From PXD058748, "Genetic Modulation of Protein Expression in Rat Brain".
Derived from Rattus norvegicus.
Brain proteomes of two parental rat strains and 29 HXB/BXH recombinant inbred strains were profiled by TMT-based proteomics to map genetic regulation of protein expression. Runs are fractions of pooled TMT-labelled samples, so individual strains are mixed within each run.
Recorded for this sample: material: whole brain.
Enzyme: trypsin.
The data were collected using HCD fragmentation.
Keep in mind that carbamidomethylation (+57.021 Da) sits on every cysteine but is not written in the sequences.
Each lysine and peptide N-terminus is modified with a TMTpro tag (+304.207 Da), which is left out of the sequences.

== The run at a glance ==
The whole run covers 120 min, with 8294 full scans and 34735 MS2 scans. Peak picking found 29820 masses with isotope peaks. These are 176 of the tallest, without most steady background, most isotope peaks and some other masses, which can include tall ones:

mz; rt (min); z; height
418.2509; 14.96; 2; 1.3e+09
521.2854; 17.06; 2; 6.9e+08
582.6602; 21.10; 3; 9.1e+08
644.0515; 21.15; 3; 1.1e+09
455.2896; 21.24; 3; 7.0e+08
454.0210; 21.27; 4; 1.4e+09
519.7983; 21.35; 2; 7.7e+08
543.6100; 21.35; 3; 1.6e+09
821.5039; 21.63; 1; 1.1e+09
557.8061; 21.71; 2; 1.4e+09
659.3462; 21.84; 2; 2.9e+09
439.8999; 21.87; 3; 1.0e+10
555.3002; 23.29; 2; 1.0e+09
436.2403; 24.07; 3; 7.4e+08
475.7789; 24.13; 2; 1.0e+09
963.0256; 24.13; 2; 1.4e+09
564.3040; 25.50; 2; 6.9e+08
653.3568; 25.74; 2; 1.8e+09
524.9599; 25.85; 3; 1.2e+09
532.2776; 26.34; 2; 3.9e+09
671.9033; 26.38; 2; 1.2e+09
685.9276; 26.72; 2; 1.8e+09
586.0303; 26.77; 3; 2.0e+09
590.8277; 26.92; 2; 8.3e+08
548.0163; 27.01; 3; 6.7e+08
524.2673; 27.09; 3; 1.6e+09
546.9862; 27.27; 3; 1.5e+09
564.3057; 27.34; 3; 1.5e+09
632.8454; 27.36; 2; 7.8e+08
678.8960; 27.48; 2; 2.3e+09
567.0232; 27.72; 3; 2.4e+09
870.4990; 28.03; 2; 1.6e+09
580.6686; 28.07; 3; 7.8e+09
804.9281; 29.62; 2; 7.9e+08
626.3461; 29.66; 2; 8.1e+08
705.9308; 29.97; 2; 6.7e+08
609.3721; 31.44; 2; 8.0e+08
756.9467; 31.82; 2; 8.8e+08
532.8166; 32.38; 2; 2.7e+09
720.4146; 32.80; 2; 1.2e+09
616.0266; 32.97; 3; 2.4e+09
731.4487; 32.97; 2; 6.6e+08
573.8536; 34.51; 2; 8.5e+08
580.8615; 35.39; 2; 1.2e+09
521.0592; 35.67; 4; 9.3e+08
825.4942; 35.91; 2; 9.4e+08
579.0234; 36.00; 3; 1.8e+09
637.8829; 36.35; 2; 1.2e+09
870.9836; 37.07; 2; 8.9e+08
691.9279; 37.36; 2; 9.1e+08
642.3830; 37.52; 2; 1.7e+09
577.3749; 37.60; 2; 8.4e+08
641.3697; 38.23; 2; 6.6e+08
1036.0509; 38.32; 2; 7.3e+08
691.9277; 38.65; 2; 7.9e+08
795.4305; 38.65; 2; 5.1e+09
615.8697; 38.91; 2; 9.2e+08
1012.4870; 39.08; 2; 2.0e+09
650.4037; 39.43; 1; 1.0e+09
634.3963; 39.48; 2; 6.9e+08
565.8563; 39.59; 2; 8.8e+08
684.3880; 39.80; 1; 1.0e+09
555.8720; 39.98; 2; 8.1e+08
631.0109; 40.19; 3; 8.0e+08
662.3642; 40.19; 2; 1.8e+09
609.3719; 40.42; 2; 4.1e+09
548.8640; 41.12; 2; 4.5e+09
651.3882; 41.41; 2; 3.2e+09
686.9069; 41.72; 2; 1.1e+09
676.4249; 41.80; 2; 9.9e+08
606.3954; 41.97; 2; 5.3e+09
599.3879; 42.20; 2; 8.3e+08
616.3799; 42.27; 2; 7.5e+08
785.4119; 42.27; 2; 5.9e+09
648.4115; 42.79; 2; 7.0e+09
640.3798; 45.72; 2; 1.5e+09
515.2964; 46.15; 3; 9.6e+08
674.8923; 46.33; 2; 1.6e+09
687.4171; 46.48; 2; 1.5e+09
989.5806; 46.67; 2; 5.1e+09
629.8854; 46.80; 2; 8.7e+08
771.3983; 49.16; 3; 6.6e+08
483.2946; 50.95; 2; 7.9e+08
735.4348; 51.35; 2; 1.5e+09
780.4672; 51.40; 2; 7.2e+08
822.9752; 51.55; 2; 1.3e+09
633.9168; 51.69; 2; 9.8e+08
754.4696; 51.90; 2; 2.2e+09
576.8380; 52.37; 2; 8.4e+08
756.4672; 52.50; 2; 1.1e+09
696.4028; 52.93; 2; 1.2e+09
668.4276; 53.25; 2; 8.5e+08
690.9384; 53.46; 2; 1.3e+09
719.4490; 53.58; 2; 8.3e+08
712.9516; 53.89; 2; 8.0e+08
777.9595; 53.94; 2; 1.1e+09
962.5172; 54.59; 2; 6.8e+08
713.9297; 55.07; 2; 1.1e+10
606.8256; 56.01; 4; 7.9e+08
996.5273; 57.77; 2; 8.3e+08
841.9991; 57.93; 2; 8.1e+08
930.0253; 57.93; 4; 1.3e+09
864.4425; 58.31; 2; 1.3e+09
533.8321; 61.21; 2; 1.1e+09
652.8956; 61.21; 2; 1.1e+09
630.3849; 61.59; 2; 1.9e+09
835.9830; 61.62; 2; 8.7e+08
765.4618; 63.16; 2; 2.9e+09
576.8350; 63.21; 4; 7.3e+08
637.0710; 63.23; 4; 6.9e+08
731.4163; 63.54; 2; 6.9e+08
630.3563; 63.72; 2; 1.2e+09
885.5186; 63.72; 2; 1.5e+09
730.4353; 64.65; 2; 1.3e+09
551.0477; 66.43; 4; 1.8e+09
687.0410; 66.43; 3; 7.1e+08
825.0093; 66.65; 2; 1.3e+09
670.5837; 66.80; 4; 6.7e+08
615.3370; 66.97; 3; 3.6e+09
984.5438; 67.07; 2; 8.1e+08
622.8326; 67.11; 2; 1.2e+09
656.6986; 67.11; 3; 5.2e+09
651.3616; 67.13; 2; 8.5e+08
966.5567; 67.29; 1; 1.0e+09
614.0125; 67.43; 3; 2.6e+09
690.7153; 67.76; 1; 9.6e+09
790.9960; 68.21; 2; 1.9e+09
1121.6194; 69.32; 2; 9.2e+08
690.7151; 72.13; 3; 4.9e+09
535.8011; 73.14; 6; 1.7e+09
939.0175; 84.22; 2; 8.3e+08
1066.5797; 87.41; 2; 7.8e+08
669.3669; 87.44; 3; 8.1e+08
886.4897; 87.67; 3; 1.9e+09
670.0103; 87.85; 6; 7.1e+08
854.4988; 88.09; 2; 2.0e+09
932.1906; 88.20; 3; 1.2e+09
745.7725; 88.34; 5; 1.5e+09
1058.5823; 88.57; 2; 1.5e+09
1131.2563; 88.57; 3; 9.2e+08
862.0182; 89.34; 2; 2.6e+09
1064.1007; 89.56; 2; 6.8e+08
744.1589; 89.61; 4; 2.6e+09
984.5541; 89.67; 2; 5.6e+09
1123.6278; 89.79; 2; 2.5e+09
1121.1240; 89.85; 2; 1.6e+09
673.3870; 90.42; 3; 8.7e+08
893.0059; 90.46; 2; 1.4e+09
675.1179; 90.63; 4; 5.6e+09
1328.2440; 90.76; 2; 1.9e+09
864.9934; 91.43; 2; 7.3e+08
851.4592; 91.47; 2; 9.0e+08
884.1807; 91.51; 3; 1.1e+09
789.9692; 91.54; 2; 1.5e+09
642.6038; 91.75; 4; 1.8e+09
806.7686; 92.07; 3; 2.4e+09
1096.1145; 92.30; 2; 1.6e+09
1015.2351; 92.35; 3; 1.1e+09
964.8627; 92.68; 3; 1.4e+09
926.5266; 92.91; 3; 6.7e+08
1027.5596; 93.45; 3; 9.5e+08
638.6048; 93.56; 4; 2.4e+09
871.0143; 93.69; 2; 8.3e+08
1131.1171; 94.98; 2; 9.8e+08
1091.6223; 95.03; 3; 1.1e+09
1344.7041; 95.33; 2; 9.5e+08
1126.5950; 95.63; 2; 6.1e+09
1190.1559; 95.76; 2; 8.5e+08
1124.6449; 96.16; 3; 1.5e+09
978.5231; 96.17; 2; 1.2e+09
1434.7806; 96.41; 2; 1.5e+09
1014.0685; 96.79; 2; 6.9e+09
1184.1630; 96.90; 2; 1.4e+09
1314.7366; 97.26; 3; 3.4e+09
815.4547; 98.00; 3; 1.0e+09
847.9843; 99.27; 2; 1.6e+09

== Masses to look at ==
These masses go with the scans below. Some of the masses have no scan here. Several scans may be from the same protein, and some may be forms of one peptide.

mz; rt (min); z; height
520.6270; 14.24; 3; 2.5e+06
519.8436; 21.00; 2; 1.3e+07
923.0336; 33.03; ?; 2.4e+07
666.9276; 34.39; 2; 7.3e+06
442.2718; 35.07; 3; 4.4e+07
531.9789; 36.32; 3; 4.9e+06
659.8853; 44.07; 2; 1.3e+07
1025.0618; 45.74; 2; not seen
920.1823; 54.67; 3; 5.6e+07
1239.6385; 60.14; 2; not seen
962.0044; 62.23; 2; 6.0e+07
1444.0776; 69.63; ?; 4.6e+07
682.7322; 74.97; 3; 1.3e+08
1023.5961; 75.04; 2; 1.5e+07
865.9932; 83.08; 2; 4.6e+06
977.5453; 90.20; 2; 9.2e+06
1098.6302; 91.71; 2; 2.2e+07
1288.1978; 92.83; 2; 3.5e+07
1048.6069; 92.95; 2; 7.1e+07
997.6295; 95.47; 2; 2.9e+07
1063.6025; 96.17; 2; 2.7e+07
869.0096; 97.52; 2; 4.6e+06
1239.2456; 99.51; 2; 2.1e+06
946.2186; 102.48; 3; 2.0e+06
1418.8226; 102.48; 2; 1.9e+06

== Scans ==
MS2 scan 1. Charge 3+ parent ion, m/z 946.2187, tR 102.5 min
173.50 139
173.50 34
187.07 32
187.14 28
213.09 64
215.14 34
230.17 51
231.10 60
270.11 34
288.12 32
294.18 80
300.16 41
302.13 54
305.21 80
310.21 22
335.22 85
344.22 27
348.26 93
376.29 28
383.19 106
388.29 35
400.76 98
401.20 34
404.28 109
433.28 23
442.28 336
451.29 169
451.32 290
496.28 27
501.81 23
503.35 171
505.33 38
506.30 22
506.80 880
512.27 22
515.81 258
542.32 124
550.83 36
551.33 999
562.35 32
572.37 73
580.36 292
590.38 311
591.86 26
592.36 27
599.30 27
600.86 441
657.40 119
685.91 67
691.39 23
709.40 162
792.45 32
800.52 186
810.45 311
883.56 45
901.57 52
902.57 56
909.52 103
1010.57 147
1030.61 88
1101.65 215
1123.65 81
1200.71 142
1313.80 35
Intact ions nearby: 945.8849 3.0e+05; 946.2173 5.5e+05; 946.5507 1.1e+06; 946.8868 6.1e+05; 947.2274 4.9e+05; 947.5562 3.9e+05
Plausible peptides:
1. VVSPLTEAVLGETLLTVTEEK | 0.99
Annotation:
* 590.38 = b3
* 810.45 = y4
* 580.36 = y2
* 451.32 = y1
* 1101.65 = b8
* 800.52 = b5
* 503.35 = b2
* 709.40 = y3
* 1010.57 = y6
* 1200.71 = b9
* 404.28 = b1
* 909.52 = y5
* 1030.61 = b7
* 1123.65 = y7
* 305.21 = tag ion
* 572.37 = b3-H2O
* 902.57 = b6 13C
* 302.13 = int(TEA)
* 901.57 = b6
* 883.56 = b6-H2O
* 300.16 = int(EAV)
* 1313.80 = b10
* 401.20 = int(TEAV)
* 270.11 = int(GET-H2O)
* 562.35 = y2-H2O
* 288.12 = int(GET)
* 792.45 = y4-H2O
* 376.29 = a1
* 691.39 = y3-H2O
* 512.27 = int(PLTEA)

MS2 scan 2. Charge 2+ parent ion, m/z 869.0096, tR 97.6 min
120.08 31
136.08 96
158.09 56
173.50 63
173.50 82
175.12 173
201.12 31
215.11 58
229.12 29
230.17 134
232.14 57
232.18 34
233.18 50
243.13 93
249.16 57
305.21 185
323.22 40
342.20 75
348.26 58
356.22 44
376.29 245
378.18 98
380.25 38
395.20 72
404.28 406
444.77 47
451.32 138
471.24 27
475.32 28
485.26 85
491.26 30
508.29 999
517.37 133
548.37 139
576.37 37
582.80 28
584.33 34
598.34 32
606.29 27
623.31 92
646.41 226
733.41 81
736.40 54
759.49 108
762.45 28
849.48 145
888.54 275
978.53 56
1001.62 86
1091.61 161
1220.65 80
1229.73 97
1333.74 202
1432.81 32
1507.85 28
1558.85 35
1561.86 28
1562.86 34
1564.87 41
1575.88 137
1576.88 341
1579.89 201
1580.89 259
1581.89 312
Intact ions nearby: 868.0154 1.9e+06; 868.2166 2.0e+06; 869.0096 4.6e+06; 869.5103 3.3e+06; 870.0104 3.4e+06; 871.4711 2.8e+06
Plausible peptides:
1. VLELEILDLYGR | 0.99
Annotation:
* 508.29 = y4
* 404.28 = b1
* 888.54 = b5
* 376.29 = a1
* 646.41 = b3
* 1333.74 = y11
* 305.21 = tag ion
* 175.12 = y1
* 1091.61 = y9
* 849.48 = y7
* 517.37 = b2
* 759.49 = b4
* 378.18 = y3-NH3
* 1229.73 = b8
* 136.08 = imm(Y)
* 243.13 = int(LE)
* 623.31 = y5
* 1001.62 = b6
* 485.26 = int(LELE)
* 1220.65 = y10
* 342.20 = int(ILD)
* 395.20 = y3
* 215.11 = y2-NH3
* 232.14 = y2
* 158.09 = y1-NH3
* 978.53 = y8
* 736.40 = y6
* 356.22 = int(LEL)
* 201.12 = int(LD-CO)
* 491.26 = y4-NH3
* 229.12 = int(LD)
* 471.24 = int(EILD)
* 606.29 = y5-NH3

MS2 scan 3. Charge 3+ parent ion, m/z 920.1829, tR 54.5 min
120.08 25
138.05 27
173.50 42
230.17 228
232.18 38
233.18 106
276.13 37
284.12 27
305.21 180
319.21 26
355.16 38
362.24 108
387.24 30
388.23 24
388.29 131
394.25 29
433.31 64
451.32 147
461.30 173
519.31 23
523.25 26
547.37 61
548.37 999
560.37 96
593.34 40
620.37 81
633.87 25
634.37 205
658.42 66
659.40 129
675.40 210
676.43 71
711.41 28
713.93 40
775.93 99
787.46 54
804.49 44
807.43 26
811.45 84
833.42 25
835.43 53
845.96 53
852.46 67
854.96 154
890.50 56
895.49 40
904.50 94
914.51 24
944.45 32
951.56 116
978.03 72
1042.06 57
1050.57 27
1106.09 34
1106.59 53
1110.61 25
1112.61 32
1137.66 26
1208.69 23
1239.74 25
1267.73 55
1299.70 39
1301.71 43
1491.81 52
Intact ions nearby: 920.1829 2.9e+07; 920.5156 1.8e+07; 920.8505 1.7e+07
Plausible peptides:
1. GVVDCKPGEASVFQQPK | 0.99
Annotation:
* 548.37 = y2
* 675.40 = b4
* 634.37 = b6 2+
* 305.21 = tag ion
* 461.30 = b2
* 854.96 = b11 2+
* 451.32 = y1
* 659.40 = y3-NH3
* 951.56 = y5
* 362.24 = b1
* 775.93 = b9 2+
* 560.37 = b3
* 904.50 = b12 2+
* 811.45 = b10 2+
* 978.03 = b13 2+
* 676.43 = y3
* 658.42 = y3-H2O
* 433.31 = a2
* 1042.06 = b14 2+
* 1267.73 = b6
* 787.46 = y4-NH3
* 1106.59 = b15 2+ 13C
* 845.96 = b11-H2O 2+
* 835.43 = b5
* 1491.81 = y11
* 804.49 = y4
* 593.34 = int(CK)
* 895.49 = b12-H2O 2+
* 355.16 = int(PGEA)
* 276.13 = int(FQ)
* 1106.09 = b15 2+
* 711.41 = b8 2+
* 284.12 = int(PGE)
* 807.43 = a5
* 1137.66 = y7
* 1239.74 = a6
* 120.08 = imm(F)
* 914.51 = prec-NH3 3+
* 1208.69 = y8

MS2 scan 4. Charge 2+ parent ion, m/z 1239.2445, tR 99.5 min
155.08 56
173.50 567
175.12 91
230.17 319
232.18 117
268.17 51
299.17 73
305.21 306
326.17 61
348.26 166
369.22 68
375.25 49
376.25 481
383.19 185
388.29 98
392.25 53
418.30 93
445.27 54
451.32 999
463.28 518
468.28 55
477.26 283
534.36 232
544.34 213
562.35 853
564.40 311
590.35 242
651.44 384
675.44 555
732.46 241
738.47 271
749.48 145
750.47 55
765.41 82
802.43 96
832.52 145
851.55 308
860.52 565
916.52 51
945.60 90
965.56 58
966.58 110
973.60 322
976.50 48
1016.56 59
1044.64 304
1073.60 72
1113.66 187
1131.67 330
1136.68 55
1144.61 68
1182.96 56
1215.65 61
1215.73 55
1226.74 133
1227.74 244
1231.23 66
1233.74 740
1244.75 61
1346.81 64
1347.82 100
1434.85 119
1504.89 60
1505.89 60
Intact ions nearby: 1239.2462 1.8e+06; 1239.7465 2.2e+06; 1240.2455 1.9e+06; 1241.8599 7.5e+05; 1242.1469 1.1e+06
Plausible peptides:
1. ASVLGQLASLPGLDLSSLK | 0.99
Annotation:
* 451.32 = y1
* 562.35 = b3
* 1233.74 = y9
* 860.52 = b6
* 675.44 = b4
* 463.28 = b2
* 376.25 = b1
* 651.44 = y3
* 1131.67 = b9
* 973.60 = b7
* 564.40 = y2
* 851.55 = y5
* 305.21 = tag ion
* 1044.64 = b8
* 738.47 = y4
* 732.46 = b5
* 534.36 = a3
* 544.34 = b3-H2O
* 1113.66 = b9-H2O
* 383.19 = int(PGLD)
* 348.26 = a1
* 832.52 = a6
* 1226.74 = b10-H2O
* 966.58 = y6
* 1347.82 = y10 13C
* 945.60 = a7
* 299.17 = int(LGQ)
* 1346.81 = y10
* 1244.75 = b10
* 1505.89 = y12 13C
* 1504.89 = y12
* 155.08 = int(PG)
* 1215.73 = y9-H2O
* 1136.68 = y8
* 445.27 = b2-H2O
* 268.17 = int(LPG)

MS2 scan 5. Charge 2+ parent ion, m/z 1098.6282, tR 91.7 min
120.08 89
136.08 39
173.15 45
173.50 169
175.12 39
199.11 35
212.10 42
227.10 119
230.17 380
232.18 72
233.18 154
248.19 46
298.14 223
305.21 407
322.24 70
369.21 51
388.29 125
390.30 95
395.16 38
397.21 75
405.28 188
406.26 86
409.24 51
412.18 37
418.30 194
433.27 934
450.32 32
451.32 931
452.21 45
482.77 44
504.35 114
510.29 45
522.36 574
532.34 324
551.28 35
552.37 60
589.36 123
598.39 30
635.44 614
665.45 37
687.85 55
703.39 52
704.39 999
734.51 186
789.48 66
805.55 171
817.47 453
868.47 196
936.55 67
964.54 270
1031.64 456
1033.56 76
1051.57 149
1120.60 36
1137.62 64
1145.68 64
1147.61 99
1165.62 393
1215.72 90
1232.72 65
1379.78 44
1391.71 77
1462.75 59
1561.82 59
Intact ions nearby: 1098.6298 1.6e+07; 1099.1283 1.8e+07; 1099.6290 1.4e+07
Plausible peptides:
1. QVGDIFSNPEAVLAK | 0.99
Annotation:
* 704.39 = b4
* 433.27 = b1
* 451.32 = y1
* 635.44 = y3
* 522.36 = y2
* 1031.64 = y7
* 817.47 = b5
* 305.21 = tag ion
* 1165.62 = b8
* 532.34 = b2
* 964.54 = b6
* 298.14 = int(PEA)
* 405.28 = a1
* 734.51 = y4
* 805.55 = y5
* 1051.57 = b7
* 589.36 = b3
* 227.10 = int(PE)
* 504.35 = a2
* 1147.61 = b8-H2O
* 120.08 = imm(F)
* 1391.71 = b10
* 1033.56 = b7-H2O
* 397.21 = int(PEAV)
* 936.55 = a6
* 789.48 = a5
* 1232.72 = y9
* 1145.68 = y8
* 1137.62 = a8
* 1561.82 = b12
* 1462.75 = b11
* 510.29 = int(PEAVL)
* 1379.78 = y10
* 212.10 = int(NP)
* 412.18 = int(NPEA)
* 199.11 = int(PE-CO)

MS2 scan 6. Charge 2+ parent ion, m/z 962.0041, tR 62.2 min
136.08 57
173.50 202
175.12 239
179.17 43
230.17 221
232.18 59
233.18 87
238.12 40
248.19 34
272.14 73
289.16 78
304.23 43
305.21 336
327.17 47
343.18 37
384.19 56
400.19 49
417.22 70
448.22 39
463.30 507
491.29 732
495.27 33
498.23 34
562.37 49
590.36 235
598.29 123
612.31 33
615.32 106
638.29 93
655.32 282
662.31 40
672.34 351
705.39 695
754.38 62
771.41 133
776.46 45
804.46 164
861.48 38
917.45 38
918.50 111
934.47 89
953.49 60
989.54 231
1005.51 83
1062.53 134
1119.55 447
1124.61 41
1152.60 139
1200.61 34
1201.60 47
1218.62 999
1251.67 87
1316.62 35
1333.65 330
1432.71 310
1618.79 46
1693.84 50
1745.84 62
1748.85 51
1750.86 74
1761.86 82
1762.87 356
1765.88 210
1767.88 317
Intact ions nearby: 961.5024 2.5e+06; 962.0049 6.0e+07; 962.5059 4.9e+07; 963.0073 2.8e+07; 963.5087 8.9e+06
Plausible peptides:
1. WVDVGGAYVGPTQNR | 0.99
Annotation:
* 1218.62 = y12
* 491.29 = b1
* 705.39 = b3
* 463.30 = a1
* 1119.55 = y11
* 672.34 = y6
* 305.21 = tag ion
* 1333.65 = y13
* 1432.71 = y14
* 655.32 = y6-NH3
* 175.12 = y1
* 590.36 = b2
* 989.54 = b7
* 804.46 = b4
* 1152.60 = b8
* 1062.53 = y10
* 771.41 = y7
* 598.29 = y5-NH3
* 918.50 = b6
* 615.32 = y5
* 934.47 = y8
* 1251.67 = b9
* 1005.51 = y9
* 289.16 = y2
* 272.14 = y2-NH3
* 417.22 = y3
* 754.38 = y7-NH3
* 953.49 = prec-NH3 2+
* 136.08 = imm(Y)
* 384.19 = int(GPTQ)
* 400.19 = y3-NH3
* 562.37 = a2
* 327.17 = int(PTQ)
* 1201.60 = y12-NH3
* 776.46 = a4
* 1124.61 = a8
* 861.48 = b5
* 917.45 = y8-NH3
* 1316.62 = y13-NH3
* 1200.61 = y12-H2O

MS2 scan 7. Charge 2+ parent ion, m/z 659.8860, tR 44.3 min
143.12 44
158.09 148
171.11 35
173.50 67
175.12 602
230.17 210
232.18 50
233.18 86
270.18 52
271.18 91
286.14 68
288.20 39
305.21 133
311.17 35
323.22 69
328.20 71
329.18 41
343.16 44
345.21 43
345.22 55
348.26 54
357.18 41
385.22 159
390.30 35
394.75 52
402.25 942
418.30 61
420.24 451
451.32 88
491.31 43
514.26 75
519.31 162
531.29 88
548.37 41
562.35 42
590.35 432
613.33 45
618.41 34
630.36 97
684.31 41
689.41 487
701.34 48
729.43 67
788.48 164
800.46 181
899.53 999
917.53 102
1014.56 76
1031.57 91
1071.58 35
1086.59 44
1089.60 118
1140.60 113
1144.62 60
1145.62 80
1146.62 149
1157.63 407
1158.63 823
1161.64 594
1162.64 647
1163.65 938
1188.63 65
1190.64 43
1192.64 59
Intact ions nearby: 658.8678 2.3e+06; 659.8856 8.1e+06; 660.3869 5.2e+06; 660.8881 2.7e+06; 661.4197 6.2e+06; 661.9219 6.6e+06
Plausible peptides:
1. DVAVVEGGLR | 0.99
Annotation:
* 899.53 = y9
* 402.25 = y4
* 175.12 = y1
* 689.41 = b4
* 420.24 = b1
* 590.35 = b3
* 800.46 = y8
* 788.48 = b5
* 519.31 = b2
* 385.22 = y4-NH3
* 158.09 = y1-NH3
* 305.21 = tag ion
* 917.53 = b6
* 630.36 = y6
* 271.18 = y2-NH3
* 1031.57 = b8
* 531.29 = y5
* 514.26 = y5-NH3
* 328.20 = y3-NH3
* 286.14 = int(VEG)
* 729.43 = y7
* 345.22 = y3
* 270.18 = int(VAV)
* 613.33 = y6-NH3
* 143.12 = int(VA-CO)
* 343.16 = int(VEGG)
* 491.31 = a2
* 562.35 = a3
* 357.18 = int(EGGL)
* 288.20 = y2
* 171.11 = int(VA)

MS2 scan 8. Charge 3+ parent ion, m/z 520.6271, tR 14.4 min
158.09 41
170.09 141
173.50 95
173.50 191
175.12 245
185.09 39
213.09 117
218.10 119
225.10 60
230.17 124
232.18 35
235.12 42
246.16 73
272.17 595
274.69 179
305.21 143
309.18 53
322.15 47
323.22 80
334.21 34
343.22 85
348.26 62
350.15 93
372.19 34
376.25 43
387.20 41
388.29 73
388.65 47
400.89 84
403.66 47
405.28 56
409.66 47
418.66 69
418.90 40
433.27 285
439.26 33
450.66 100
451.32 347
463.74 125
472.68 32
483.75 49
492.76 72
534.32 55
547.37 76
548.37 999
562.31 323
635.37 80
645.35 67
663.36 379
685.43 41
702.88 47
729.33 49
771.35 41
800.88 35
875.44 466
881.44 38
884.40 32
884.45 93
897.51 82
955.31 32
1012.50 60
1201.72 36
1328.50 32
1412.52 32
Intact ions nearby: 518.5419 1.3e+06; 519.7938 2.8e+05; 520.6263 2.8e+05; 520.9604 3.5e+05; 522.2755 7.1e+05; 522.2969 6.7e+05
Plausible peptides:
1. QETPDHPK | 0.99
Annotation:
* 548.37 = y2
* 875.44 = b5
* 663.36 = b3
* 451.32 = y1
* 562.31 = b2
* 433.27 = b1
* 274.69 = y2 2+
* 305.21 = tag ion
* 213.09 = int(PD)
* 350.15 = int(PDH)
* 343.22 = y3 2+
* 897.51 = y5
* 635.37 = a3
* 645.35 = b3-H2O
* 1012.50 = b6
* 405.28 = a1
* 534.32 = a2
* 235.12 = int(HP)
* 685.43 = y3
* 185.09 = int(PD-CO)

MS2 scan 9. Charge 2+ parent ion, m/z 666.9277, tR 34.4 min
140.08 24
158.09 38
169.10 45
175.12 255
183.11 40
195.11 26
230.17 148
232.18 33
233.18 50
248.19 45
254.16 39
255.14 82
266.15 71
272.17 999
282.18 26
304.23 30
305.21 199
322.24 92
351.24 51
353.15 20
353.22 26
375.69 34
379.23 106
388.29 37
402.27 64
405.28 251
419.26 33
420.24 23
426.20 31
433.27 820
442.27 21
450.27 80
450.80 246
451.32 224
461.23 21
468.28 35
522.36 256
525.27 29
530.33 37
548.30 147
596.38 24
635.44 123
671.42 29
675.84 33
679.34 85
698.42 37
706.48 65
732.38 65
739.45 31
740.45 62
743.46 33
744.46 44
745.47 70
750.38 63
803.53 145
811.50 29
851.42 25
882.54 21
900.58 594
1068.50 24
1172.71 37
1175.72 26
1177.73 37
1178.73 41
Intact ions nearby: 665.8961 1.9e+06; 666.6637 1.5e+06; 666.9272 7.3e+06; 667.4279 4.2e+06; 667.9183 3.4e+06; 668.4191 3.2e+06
Plausible peptides:
1. QPPAIAK | 0.99
Annotation:
* 433.27 = b1
* 900.58 = y6
* 522.36 = y2
* 405.28 = a1
* 450.80 = y6 2+
* 451.32 = y1
* 305.21 = tag ion
* 803.53 = y5
* 635.44 = y3
* 379.23 = int(PPAI)
* 450.27 = int(PPAIA)
* 266.15 = int(PPA)
* 706.48 = y4
* 402.27 = y5 2+
* 169.10 = int(PA)
* 530.33 = b2
* 698.42 = b4
* 811.50 = b5
* 353.22 = int(PAIA)
* 282.18 = int(PAI)
* 195.11 = int(PP)
* 882.54 = b6

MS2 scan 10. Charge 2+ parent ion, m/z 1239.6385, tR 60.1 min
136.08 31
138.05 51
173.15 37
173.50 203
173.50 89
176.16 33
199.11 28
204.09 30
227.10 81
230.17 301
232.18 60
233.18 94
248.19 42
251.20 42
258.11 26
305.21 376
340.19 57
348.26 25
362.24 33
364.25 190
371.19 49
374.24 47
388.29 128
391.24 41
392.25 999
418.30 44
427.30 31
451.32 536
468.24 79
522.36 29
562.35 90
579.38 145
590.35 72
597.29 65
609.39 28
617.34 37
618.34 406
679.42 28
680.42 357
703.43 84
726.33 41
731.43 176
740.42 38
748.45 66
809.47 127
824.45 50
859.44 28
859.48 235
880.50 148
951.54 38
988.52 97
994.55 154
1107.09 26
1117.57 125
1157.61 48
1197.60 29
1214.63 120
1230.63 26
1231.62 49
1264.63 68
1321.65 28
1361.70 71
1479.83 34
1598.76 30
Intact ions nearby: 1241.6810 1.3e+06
Plausible peptides:
1. SPELQEEFGYNAETQK | 0.99
Annotation:
* 392.25 = b1
* 451.32 = y1
* 618.34 = b3
* 305.21 = tag ion
* 680.42 = y3
* 859.48 = b5
* 364.25 = a1
* 731.43 = b4
* 994.55 = y6
* 880.50 = y5
* 579.38 = y2
* 809.47 = y4
* 1117.57 = b7
* 1214.63 = y8
* 988.52 = b6
* 562.35 = y2-NH3
* 703.43 = a4
* 227.10 = int(PE)
* 468.24 = int(PELQ)
* 590.35 = a3
* 1361.70 = y9
* 1264.63 = b8
* 597.29 = int(PELQE)
* 340.19 = int(PEL)
* 371.19 = int(ELQ)
* 1157.61 = y7
* 726.33 = int(PELQEE)
* 136.08 = imm(Y)
* 1598.76 = b11
* 1197.60 = y8-NH3
* 1321.65 = b9
* 199.11 = int(PE-CO)
* 1230.63 = prec-H2O 2+
* 258.11 = int(QE)

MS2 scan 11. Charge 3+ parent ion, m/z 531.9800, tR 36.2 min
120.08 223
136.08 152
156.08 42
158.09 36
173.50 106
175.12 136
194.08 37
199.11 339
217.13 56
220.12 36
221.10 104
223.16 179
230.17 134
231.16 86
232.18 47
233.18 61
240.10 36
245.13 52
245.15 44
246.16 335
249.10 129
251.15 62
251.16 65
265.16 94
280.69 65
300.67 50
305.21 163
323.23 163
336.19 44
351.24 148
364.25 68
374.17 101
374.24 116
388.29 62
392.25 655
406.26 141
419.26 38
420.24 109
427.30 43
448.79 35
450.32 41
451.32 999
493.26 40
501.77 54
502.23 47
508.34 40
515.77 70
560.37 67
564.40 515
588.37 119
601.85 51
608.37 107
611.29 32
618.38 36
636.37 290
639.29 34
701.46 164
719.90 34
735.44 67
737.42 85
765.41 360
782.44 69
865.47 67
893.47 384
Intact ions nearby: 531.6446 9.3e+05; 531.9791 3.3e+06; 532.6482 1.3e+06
Plausible peptides:
1. SPFEQHIK | 0.99
Annotation:
* 451.32 = y1
* 392.25 = b1
* 564.40 = y2
* 893.47 = b5
* 765.41 = b4
* 636.37 = b3
* 120.08 = imm(F)
* 223.16 = int(HI-CO)
* 701.46 = y3
* 305.21 = tag ion
* 351.24 = y3 2+
* 608.37 = a3
* 374.17 = int(PFE)
* 737.42 = a4
* 515.77 = b6 2+
* 364.25 = a1
* 865.47 = a5
* 251.15 = int(HI)
* 217.13 = int(PF-CO)
* 245.13 = int(PF)
* 601.85 = y7 2+
* 502.23 = int(PFEQ)
* 639.29 = int(PFEQH)

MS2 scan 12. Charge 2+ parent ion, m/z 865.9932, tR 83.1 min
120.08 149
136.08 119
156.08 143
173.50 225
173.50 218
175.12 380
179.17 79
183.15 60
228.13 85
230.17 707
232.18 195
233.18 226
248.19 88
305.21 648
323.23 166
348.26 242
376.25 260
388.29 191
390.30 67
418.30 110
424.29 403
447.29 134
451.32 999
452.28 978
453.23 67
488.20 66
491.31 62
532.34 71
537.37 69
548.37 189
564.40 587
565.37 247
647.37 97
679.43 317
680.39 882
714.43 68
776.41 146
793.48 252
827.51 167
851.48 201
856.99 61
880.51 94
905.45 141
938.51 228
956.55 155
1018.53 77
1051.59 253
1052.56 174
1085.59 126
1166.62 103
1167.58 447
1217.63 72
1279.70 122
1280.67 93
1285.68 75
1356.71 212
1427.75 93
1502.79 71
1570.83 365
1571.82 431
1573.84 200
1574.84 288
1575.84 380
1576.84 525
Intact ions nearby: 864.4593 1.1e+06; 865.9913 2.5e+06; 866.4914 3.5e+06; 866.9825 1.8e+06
Plausible peptides:
1. FIDLSGDDIK | 0.99
Annotation:
* 451.32 = y1
* 452.28 = b1
* 680.39 = b3
* 305.21 = tag ion
* 564.40 = y2
* 1167.58 = b8
* 424.29 = a1
* 679.43 = y3
* 1051.59 = y7
* 793.48 = b4
* 565.37 = b2
* 938.51 = y6
* 851.48 = y5
* 1052.56 = b7
* 120.08 = imm(F)
* 1279.70 = y9
* 1166.62 = y8
* 880.51 = b5
* 1280.67 = b9
* 537.37 = a2
* 856.99 = prec-H2O 2+
Likely interfering peptide: AAAEEELQALVQR [z=2] - y1 175.12, b2 447.29, b4 647.37, y6 714.43, b5 776.41, y7 827.51, b6 905.45, y8 956.55, b7 1018.53, y9 1085.59, b9 1217.63, y11 1285.68, y12 1356.71

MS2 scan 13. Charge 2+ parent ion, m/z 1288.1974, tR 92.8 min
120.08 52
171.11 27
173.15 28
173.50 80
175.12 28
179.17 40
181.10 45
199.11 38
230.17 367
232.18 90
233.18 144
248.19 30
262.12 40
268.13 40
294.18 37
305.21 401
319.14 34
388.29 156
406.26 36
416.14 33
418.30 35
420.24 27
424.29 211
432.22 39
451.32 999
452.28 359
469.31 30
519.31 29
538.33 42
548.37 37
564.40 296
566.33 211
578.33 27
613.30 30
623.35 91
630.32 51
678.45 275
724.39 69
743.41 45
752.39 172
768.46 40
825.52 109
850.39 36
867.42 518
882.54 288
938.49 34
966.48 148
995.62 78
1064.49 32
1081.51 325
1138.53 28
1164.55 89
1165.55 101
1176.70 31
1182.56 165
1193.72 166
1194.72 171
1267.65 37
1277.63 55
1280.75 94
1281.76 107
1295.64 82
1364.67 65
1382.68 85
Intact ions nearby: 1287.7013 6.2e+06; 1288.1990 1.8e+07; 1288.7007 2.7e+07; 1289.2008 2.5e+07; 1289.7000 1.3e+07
Plausible peptides:
1. FNGEDVDTISPTLGFNIK | 0.99
Annotation:
* 451.32 = y1
* 867.42 = b5
* 305.21 = tag ion
* 452.28 = b1
* 1081.51 = b7
* 564.40 = y2
* 882.54 = y5
* 678.45 = y3
* 424.29 = a1
* 566.33 = b2
* 752.39 = b4
* 1194.72 = y8 13C
* 1193.72 = y8
* 1182.56 = b8
* 966.48 = b6
* 825.52 = y4
* 1281.76 = y9 13C
* 1165.55 = b8-H2O 13C
* 1280.75 = y9
* 623.35 = b3
* 1164.55 = b8-H2O
* 1382.68 = b10
* 1295.64 = b9
* 995.62 = y6
* 724.39 = a4
* 1364.67 = b10-H2O
* 1277.63 = b9-H2O
* 120.08 = imm(F)
* 630.32 = int(PTLGFN)
* 181.10 = int(PT-H2O)
* 538.33 = a2
* 262.12 = int(FN)
* 432.22 = int(LGFN)
* 199.11 = int(PT)
* 1267.65 = a9
* 850.39 = b5-NH3
* 319.14 = int(GFN)
* 938.49 = a6
* 416.14 = int(NGED)
* 1064.49 = b7-NH3
* 1176.70 = y8-NH3
* 171.11 = int(LG)

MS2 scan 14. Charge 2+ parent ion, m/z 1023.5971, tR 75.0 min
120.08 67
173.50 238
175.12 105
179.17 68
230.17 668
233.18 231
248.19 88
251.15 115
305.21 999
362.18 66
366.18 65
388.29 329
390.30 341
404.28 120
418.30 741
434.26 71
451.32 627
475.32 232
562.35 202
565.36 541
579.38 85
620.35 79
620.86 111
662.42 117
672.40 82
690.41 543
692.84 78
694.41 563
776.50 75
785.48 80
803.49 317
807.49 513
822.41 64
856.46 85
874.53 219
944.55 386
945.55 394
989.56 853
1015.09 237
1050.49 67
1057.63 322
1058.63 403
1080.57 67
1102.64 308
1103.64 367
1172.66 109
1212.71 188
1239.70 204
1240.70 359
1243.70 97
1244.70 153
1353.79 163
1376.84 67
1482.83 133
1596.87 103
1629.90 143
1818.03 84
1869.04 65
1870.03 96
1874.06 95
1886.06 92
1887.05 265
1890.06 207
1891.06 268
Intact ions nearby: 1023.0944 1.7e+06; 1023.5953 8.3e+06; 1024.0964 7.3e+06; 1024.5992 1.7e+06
Plausible peptides:
1. LGSQLADLHLENK | 0.99
Annotation:
* 305.21 = tag ion
* 989.56 = b7
* 418.30 = b1
* 451.32 = y1
* 694.41 = y3
* 690.41 = b4
* 565.36 = y2
* 807.49 = y4
* 1058.63 = y6 13C
* 945.55 = y5 13C
* 944.55 = y5
* 1103.64 = b8 13C
* 390.30 = a1
* 1057.63 = y6
* 803.49 = b5
* 1102.64 = b8
* 1015.09 = prec-NH3 2+
* 475.32 = b2
* 874.53 = b6
* 1239.70 = b9
* 562.35 = b3
* 662.42 = a4
* 251.15 = int(LH)
* 620.86 = b9 2+ 13C
* 1172.66 = y7
* 1243.70 = y8
* 672.40 = b4-H2O
* 785.48 = b5-H2O
* 620.35 = b9 2+
* 366.18 = int(DLH)

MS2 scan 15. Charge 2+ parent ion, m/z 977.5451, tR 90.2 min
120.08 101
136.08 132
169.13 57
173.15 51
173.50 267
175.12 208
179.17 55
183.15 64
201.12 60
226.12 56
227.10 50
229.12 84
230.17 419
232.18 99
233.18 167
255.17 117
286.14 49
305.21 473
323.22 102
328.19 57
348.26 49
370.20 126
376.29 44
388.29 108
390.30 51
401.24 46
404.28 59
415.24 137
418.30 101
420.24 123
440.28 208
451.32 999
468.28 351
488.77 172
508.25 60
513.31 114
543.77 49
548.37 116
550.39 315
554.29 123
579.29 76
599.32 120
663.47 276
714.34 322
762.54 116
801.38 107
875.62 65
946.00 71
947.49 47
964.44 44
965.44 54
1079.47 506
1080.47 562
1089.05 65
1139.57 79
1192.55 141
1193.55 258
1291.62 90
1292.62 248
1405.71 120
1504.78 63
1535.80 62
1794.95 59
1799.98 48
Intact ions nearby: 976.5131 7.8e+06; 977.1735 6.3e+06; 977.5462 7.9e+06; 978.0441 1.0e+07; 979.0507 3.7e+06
Plausible peptides:
1. YMDSYDIVLVK | 0.99
Annotation:
* 451.32 = y1
* 1080.47 = b6 13C
* 1079.47 = b6
* 305.21 = tag ion
* 468.28 = b1
* 714.34 = b3
* 550.39 = y2
* 663.47 = y3
* 440.28 = a1
* 1192.55 = b7
* 136.08 = imm(Y)
* 599.32 = b2
* 762.54 = y4
* 801.38 = b4
* 1291.62 = b8
* 875.62 = y5
* 328.19 = int(DIV)
* 965.44 = b5 13C
* 964.44 = b5

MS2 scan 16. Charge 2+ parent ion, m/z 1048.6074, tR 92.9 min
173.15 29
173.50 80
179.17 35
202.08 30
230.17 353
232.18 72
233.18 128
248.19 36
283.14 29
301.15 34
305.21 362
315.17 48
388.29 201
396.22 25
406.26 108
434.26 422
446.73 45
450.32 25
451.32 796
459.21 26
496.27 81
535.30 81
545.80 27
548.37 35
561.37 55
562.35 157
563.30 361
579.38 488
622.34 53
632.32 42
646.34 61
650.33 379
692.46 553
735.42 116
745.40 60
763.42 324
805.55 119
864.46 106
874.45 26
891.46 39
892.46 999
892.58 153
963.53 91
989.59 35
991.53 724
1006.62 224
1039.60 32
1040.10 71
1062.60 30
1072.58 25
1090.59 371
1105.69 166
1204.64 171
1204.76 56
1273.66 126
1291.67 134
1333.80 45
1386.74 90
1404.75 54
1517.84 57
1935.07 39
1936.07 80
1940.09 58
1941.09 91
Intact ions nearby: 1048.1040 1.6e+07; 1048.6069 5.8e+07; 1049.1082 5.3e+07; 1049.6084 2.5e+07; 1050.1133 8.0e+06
Plausible peptides:
1. EESLEVVNSILQK | 0.99
Annotation:
* 892.46 = b5
* 451.32 = y1
* 991.53 = b6
* 692.46 = y3
* 579.38 = y2
* 434.26 = b1
* 650.33 = b3
* 1090.59 = b7
* 305.21 = tag ion
* 563.30 = b2
* 763.42 = b4
* 1006.62 = y6
* 1204.64 = b8
* 1105.69 = y7
* 562.35 = y2-NH3
* 892.58 = y5
* 1291.67 = b9
* 1273.66 = b9-H2O
* 805.55 = y4
* 735.42 = a4
* 406.26 = a1
* 864.46 = a5
* 963.53 = a6
* 1386.74 = b10-H2O
* 535.30 = a2
* 1040.10 = prec-NH3 2+
* 745.40 = b4-H2O
* 1517.84 = b11
* 1204.76 = y8
* 561.37 = y2-H2O
* 1404.75 = b10
* 622.34 = a3
* 315.17 = int(NSI)
* 1333.80 = y9
* 632.32 = b3-H2O
* 989.59 = y6-NH3
* 301.15 = int(VNS)
* 1039.60 = prec-H2O 2+
* 202.08 = int(NS)
* 1062.60 = a7
* 283.14 = int(VNS-H2O)
* 874.45 = b5-H2O
* 459.21 = int(ESLE)
* 1072.58 = b7-H2O

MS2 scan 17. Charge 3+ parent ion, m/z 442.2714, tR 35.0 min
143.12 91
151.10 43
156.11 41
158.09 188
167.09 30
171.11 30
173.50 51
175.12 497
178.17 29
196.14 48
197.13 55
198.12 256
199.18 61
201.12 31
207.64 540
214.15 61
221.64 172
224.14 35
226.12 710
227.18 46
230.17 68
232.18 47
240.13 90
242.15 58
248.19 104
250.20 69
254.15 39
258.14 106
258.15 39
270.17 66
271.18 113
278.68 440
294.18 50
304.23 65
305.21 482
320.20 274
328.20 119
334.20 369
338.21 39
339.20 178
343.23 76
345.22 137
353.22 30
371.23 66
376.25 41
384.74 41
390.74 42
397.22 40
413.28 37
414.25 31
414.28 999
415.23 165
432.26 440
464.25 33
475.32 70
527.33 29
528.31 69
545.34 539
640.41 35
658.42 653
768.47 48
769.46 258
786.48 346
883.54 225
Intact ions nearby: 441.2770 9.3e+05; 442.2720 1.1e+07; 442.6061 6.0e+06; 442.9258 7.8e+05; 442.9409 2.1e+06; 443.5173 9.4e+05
Plausible peptides:
1. HPQLLSGIR | 0.99
Annotation:
* 414.28 = a1
* 226.12 = int(PQ)
* 658.42 = y6
* 545.34 = y5
* 175.12 = y1
* 305.21 = tag ion
* 432.26 = y4
* 334.20 = b3 2+
* 786.48 = y7
* 769.46 = y7-NH3
* 198.12 = int(PQ-CO)
* 883.54 = y8
* 158.09 = y1-NH3
* 339.20 = int(PQL)
* 221.64 = b1 2+
* 415.23 = y4-NH3
* 345.22 = y3
* 328.20 = y3-NH3
* 271.18 = y2-NH3
* 258.14 = int(LSG)
* 143.12 = int(GI-CO)
* 240.13 = int(LSG-H2O)
* 528.31 = y5-NH3
* 270.17 = b2 2+
* 371.23 = int(LLSG)
* 214.15 = int(QL-CO)
* 199.18 = int(LL-CO)
* 242.15 = int(QL)
* 768.47 = y7-H2O
* 227.18 = int(LL)
* 390.74 = b4 2+
* 384.74 = y7-H2O 2+
* 640.41 = y6-H2O
* 201.12 = int(LS)
* 414.25 = y4-H2O
* 171.11 = int(GI)
* 527.33 = y5-H2O

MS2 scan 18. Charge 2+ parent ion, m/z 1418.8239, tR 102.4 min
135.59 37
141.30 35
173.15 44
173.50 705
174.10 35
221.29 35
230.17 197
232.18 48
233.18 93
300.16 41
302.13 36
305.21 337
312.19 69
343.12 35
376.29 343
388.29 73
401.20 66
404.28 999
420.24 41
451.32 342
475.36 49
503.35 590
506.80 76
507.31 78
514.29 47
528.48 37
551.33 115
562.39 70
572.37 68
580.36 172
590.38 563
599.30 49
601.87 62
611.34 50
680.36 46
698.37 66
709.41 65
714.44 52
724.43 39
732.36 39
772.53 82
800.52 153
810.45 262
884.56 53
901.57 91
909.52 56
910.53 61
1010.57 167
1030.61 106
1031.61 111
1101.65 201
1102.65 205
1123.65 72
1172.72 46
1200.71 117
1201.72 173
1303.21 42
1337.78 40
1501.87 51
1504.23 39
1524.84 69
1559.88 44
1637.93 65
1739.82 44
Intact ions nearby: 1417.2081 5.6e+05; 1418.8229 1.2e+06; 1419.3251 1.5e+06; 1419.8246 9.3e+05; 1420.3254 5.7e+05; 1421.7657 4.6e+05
Same neutral mass as scan 1, in a different charge state and at about the same time. The peaks in common include scan 1's b9, y1, y2, y3, y4, y5, y6 and y7.
Plausible peptides:
1. VVSPLTEAVLGETLLTVTEEK | 0.99
Annotation:
* 404.28 = b1
* 503.35 = b2
* 590.38 = b3
* 376.29 = a1
* 451.32 = y1
* 305.21 = tag ion
* 810.45 = y4
* 1102.65 = b8 13C
* 1101.65 = b8
* 1201.72 = b9 13C
* 580.36 = y2
* 1010.57 = y6
* 800.52 = b5
* 1200.71 = b9
* 1031.61 = b7 13C
* 1030.61 = b7
* 901.57 = b6
* 772.53 = a5
* 1123.65 = y7
* 562.39 = a3
* 312.19 = int(PLT)
* 572.37 = b3-H2O
* 401.20 = int(TEAV)
* 709.41 = y3
* 910.53 = y5 13C
* 909.52 = y5
* 611.34 = int(PLTEAV)
* 475.36 = a2
* 1172.72 = a9
* 300.16 = int(EAV)
* 1337.78 = y9
* 302.13 = int(TEA)

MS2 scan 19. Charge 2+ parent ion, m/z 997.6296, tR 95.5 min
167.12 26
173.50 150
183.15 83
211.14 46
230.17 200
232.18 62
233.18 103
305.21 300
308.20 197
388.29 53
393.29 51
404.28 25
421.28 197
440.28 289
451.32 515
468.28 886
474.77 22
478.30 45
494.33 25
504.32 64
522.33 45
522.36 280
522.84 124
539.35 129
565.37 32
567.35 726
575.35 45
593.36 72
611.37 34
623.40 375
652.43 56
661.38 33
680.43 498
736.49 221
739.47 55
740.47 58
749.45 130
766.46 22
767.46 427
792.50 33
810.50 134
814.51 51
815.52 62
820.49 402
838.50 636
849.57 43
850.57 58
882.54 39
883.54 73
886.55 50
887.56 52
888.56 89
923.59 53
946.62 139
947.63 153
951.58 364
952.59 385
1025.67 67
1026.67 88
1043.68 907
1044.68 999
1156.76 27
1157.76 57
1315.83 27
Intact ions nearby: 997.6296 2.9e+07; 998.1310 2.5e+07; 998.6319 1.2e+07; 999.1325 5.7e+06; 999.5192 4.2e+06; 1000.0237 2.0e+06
Plausible peptides:
1. YVISAIPPILTAK | 0.99
Annotation:
* 1044.68 = y7 13C
* 1043.68 = y7
* 468.28 = b1
* 567.35 = b2
* 838.50 = b5
* 451.32 = y1
* 680.43 = b3
* 767.46 = b4
* 820.49 = b5-H2O
* 952.59 = b6 13C
* 623.40 = y3
* 951.58 = b6
* 305.21 = tag ion
* 440.28 = a1
* 522.36 = y2
* 736.49 = y4
* 308.20 = int(IPP)
* 421.28 = int(IPPI)
* 947.63 = y6 13C
* 946.62 = y6
* 810.50 = a5
* 749.45 = b4-H2O
* 539.35 = a2
* 183.15 = int(IP-CO)
* 593.36 = int(PPILTA)
* 1025.67 = y7-H2O
* 652.43 = a3
* 739.47 = a4
* 923.59 = a6
* 211.14 = int(IP)
* 522.33 = int(PPILT)
* 849.57 = y5
* 1156.76 = y8

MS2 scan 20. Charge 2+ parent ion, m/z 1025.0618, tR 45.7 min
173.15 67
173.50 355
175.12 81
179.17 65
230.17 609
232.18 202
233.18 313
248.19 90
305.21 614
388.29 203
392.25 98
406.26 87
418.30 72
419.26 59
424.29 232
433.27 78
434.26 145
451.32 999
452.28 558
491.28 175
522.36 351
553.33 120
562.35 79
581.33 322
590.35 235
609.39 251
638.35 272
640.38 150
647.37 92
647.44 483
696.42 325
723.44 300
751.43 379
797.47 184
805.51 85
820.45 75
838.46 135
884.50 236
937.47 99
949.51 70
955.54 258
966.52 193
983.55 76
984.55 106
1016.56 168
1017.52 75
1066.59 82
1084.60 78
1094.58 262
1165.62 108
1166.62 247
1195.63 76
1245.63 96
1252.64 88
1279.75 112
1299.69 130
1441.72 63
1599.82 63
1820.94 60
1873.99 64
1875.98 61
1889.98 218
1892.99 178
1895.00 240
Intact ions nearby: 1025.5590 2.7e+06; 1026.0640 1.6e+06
Plausible peptides:
1. FEGLSQQASTSSAK | 0.99
Annotation:
* 451.32 = y1
* 305.21 = tag ion
* 452.28 = b1
* 751.43 = b4
* 522.36 = y2
* 696.42 = y4
* 581.33 = b2
* 723.44 = a4
* 638.35 = b3
* 1094.58 = b7
* 955.54 = y7
* 609.39 = y3
* 884.50 = y6
* 424.29 = a1
* 966.52 = b6
* 797.47 = y5
* 1016.56 = prec-NH3 2+
* 838.46 = b5
* 553.33 = a2
* 1165.62 = b8
* 1252.64 = b9
* 1066.59 = a7
* 820.45 = b5-H2O

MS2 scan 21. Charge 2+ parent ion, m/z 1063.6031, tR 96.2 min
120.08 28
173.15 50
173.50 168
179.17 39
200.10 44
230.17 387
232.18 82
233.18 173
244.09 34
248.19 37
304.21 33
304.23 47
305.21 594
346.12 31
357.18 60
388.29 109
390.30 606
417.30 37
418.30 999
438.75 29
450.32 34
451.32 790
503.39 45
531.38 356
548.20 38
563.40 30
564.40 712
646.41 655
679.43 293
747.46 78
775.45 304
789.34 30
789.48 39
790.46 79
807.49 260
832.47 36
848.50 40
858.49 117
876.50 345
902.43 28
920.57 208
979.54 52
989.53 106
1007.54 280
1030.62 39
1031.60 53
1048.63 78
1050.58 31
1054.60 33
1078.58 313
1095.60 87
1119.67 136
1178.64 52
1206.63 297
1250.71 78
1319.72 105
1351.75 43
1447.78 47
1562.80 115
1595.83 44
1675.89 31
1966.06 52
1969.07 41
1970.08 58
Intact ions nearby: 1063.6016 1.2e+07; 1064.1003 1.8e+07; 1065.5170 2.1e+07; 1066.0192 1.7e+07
Plausible peptides:
1. IIDETMAQLQDLK | 0.99
Annotation:
* 418.30 = b1
* 451.32 = y1
* 564.40 = y2
* 646.41 = b3
* 390.30 = a1
* 305.21 = tag ion
* 531.38 = b2
* 876.50 = b5
* 1078.58 = b7
* 775.45 = b4
* 1206.63 = b8
* 679.43 = y3
* 1007.54 = b6
* 807.49 = y4
* 920.57 = y5
* 1119.67 = y7
* 858.49 = b5-H2O
* 1562.80 = b11
* 989.53 = b6-H2O
* 1319.72 = b9
* 790.46 = y4-NH3
* 747.46 = a4
* 1048.63 = y6
* 1250.71 = y8
* 357.18 = int(LQD)
* 1031.60 = y6-NH3
* 979.54 = a6
* 1178.64 = a8
* 1447.78 = b10
* 503.39 = a2
* 1595.83 = y11
* 200.10 = int(AQ)
* 1351.75 = y9
* 848.50 = a5
* 1030.62 = y6-H2O
* 789.48 = y4-H2O
* 244.09 = int(QD)
* 1054.60 = prec-H2O 2+
* 1050.58 = a7
* 346.12 = int(DET)
* 1675.89 = b12

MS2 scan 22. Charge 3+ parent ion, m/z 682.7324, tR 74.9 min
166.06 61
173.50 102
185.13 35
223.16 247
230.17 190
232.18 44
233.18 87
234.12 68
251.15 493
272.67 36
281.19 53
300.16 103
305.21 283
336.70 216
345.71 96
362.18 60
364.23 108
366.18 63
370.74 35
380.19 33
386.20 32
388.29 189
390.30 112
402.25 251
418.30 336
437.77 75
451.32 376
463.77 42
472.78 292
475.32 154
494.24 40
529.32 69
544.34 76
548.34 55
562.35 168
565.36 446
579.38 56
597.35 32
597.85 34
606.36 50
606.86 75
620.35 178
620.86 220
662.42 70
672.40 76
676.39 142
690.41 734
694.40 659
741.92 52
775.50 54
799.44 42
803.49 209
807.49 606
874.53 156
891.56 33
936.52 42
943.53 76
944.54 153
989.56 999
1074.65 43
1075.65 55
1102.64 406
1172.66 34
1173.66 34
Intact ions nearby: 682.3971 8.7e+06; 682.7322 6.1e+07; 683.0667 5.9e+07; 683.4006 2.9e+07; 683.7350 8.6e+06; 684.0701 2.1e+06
Same neutral mass as scan 14, in a different charge state and at about the same time. Recurring here: that scan's b8, b9 2+, y1, y2, y3, y4, y5 and y7.
Plausible peptides:
1. LGSQLADLHLENK | 0.99
Annotation:
* 989.56 = b7
* 690.41 = b4
* 694.40 = y3
* 807.49 = y4
* 251.15 = int(LH)
* 565.36 = y2
* 1102.64 = b8
* 451.32 = y1
* 418.30 = b1
* 472.78 = y5 2+
* 305.21 = tag ion
* 223.16 = int(LH-CO)
* 620.86 = b9 2+ 13C
* 803.49 = b5
* 620.35 = b9 2+
* 562.35 = b3
* 874.53 = b6
* 475.32 = b2
* 944.54 = y5
* 676.39 = y3-H2O
* 390.30 = a1
* 364.23 = int(LHL)
* 300.16 = int(LAD)
* 544.34 = b3-H2O
* 672.40 = b4-H2O
* 662.42 = a4
* 529.32 = y6 2+
* 366.18 = int(DLH)
* 362.18 = int(HLE-H2O)
* 548.34 = y2-NH3
* 1075.65 = a8 13C
* 775.50 = a5
* 1074.65 = a8
* 463.77 = y5-H2O 2+
* 494.24 = int(HLEN)
* 185.13 = int(LA)
* 1173.66 = y7 13C
* 1172.66 = y7
* 380.19 = int(HLE)
* 386.20 = int(GSQL)

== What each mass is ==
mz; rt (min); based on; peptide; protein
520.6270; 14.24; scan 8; QETPDHPK; Dgkg
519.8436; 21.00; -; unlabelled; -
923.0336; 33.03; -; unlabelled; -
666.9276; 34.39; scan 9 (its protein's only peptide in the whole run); QPPAIAK; Dop1a (rests on one peptide)
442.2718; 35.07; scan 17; HPQLLSGIR; Ahcy
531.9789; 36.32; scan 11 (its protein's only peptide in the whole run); SPFEQHIK; Fam3c (rests on one peptide)
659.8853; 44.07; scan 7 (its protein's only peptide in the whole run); DVAVVEGGLR; Skic2 (rests on one peptide)
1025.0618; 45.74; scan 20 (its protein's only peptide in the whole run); FEGLSQQASTSSAK; Asap1 (rests on one peptide)
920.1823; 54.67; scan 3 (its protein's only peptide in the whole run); GVVDCKPGEASVFQQPK; Exoc2 (rests on one peptide)
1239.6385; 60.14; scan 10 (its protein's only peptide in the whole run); SPELQEEFGYNAETQK; Arfip2 (rests on one peptide)
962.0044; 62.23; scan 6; WVDVGGAYVGPTQNR; Maoa
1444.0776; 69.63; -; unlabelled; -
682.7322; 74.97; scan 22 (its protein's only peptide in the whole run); LGSQLADLHLENK; Fn3krp (rests on one peptide)
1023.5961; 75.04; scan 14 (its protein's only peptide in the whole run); LGSQLADLHLENK; Fn3krp (rests on one peptide)
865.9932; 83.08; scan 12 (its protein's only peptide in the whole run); FIDLSGDDIK; Syndig1 (rests on one peptide)
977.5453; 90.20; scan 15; YMDSYDIVLVK; Nt5c3a
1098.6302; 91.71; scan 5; QVGDIFSNPEAVLAK; Exoc5
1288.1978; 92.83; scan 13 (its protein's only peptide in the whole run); FNGEDVDTISPTLGFNIK; Arl2 (rests on one peptide)
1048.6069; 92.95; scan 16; EESLEVVNSILQK; Nt5c3a
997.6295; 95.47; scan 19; YVISAIPPILTAK; Maoa
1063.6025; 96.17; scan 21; IIDETMAQLQDLK; Smc1a
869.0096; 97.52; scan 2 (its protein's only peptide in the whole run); VLELEILDLYGR; Tsc1 (rests on one peptide)
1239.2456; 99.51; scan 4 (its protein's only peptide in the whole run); ASVLGQLASLPGLDLSSLK; Cplx3 (rests on one peptide)
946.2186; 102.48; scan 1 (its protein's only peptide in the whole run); VVSPLTEAVLGETLLTVTEEK; Tmem132e (rests on one peptide)
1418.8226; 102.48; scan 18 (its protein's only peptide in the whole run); VVSPLTEAVLGETLLTVTEEK; Tmem132e (rests on one peptide)

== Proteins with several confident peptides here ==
- Scans 6 and 19: 2 peptides of Amine oxidase [flavin-containing] A (Maoa, P21396). These scans cover residues 62-76 and 268-280 of its 526 residues.
- Scans 15 and 16: 2 peptides of 5'-nucleotidase (Nt5c3a, A6K120). These scans cover residues 306-329 of its 331 residues.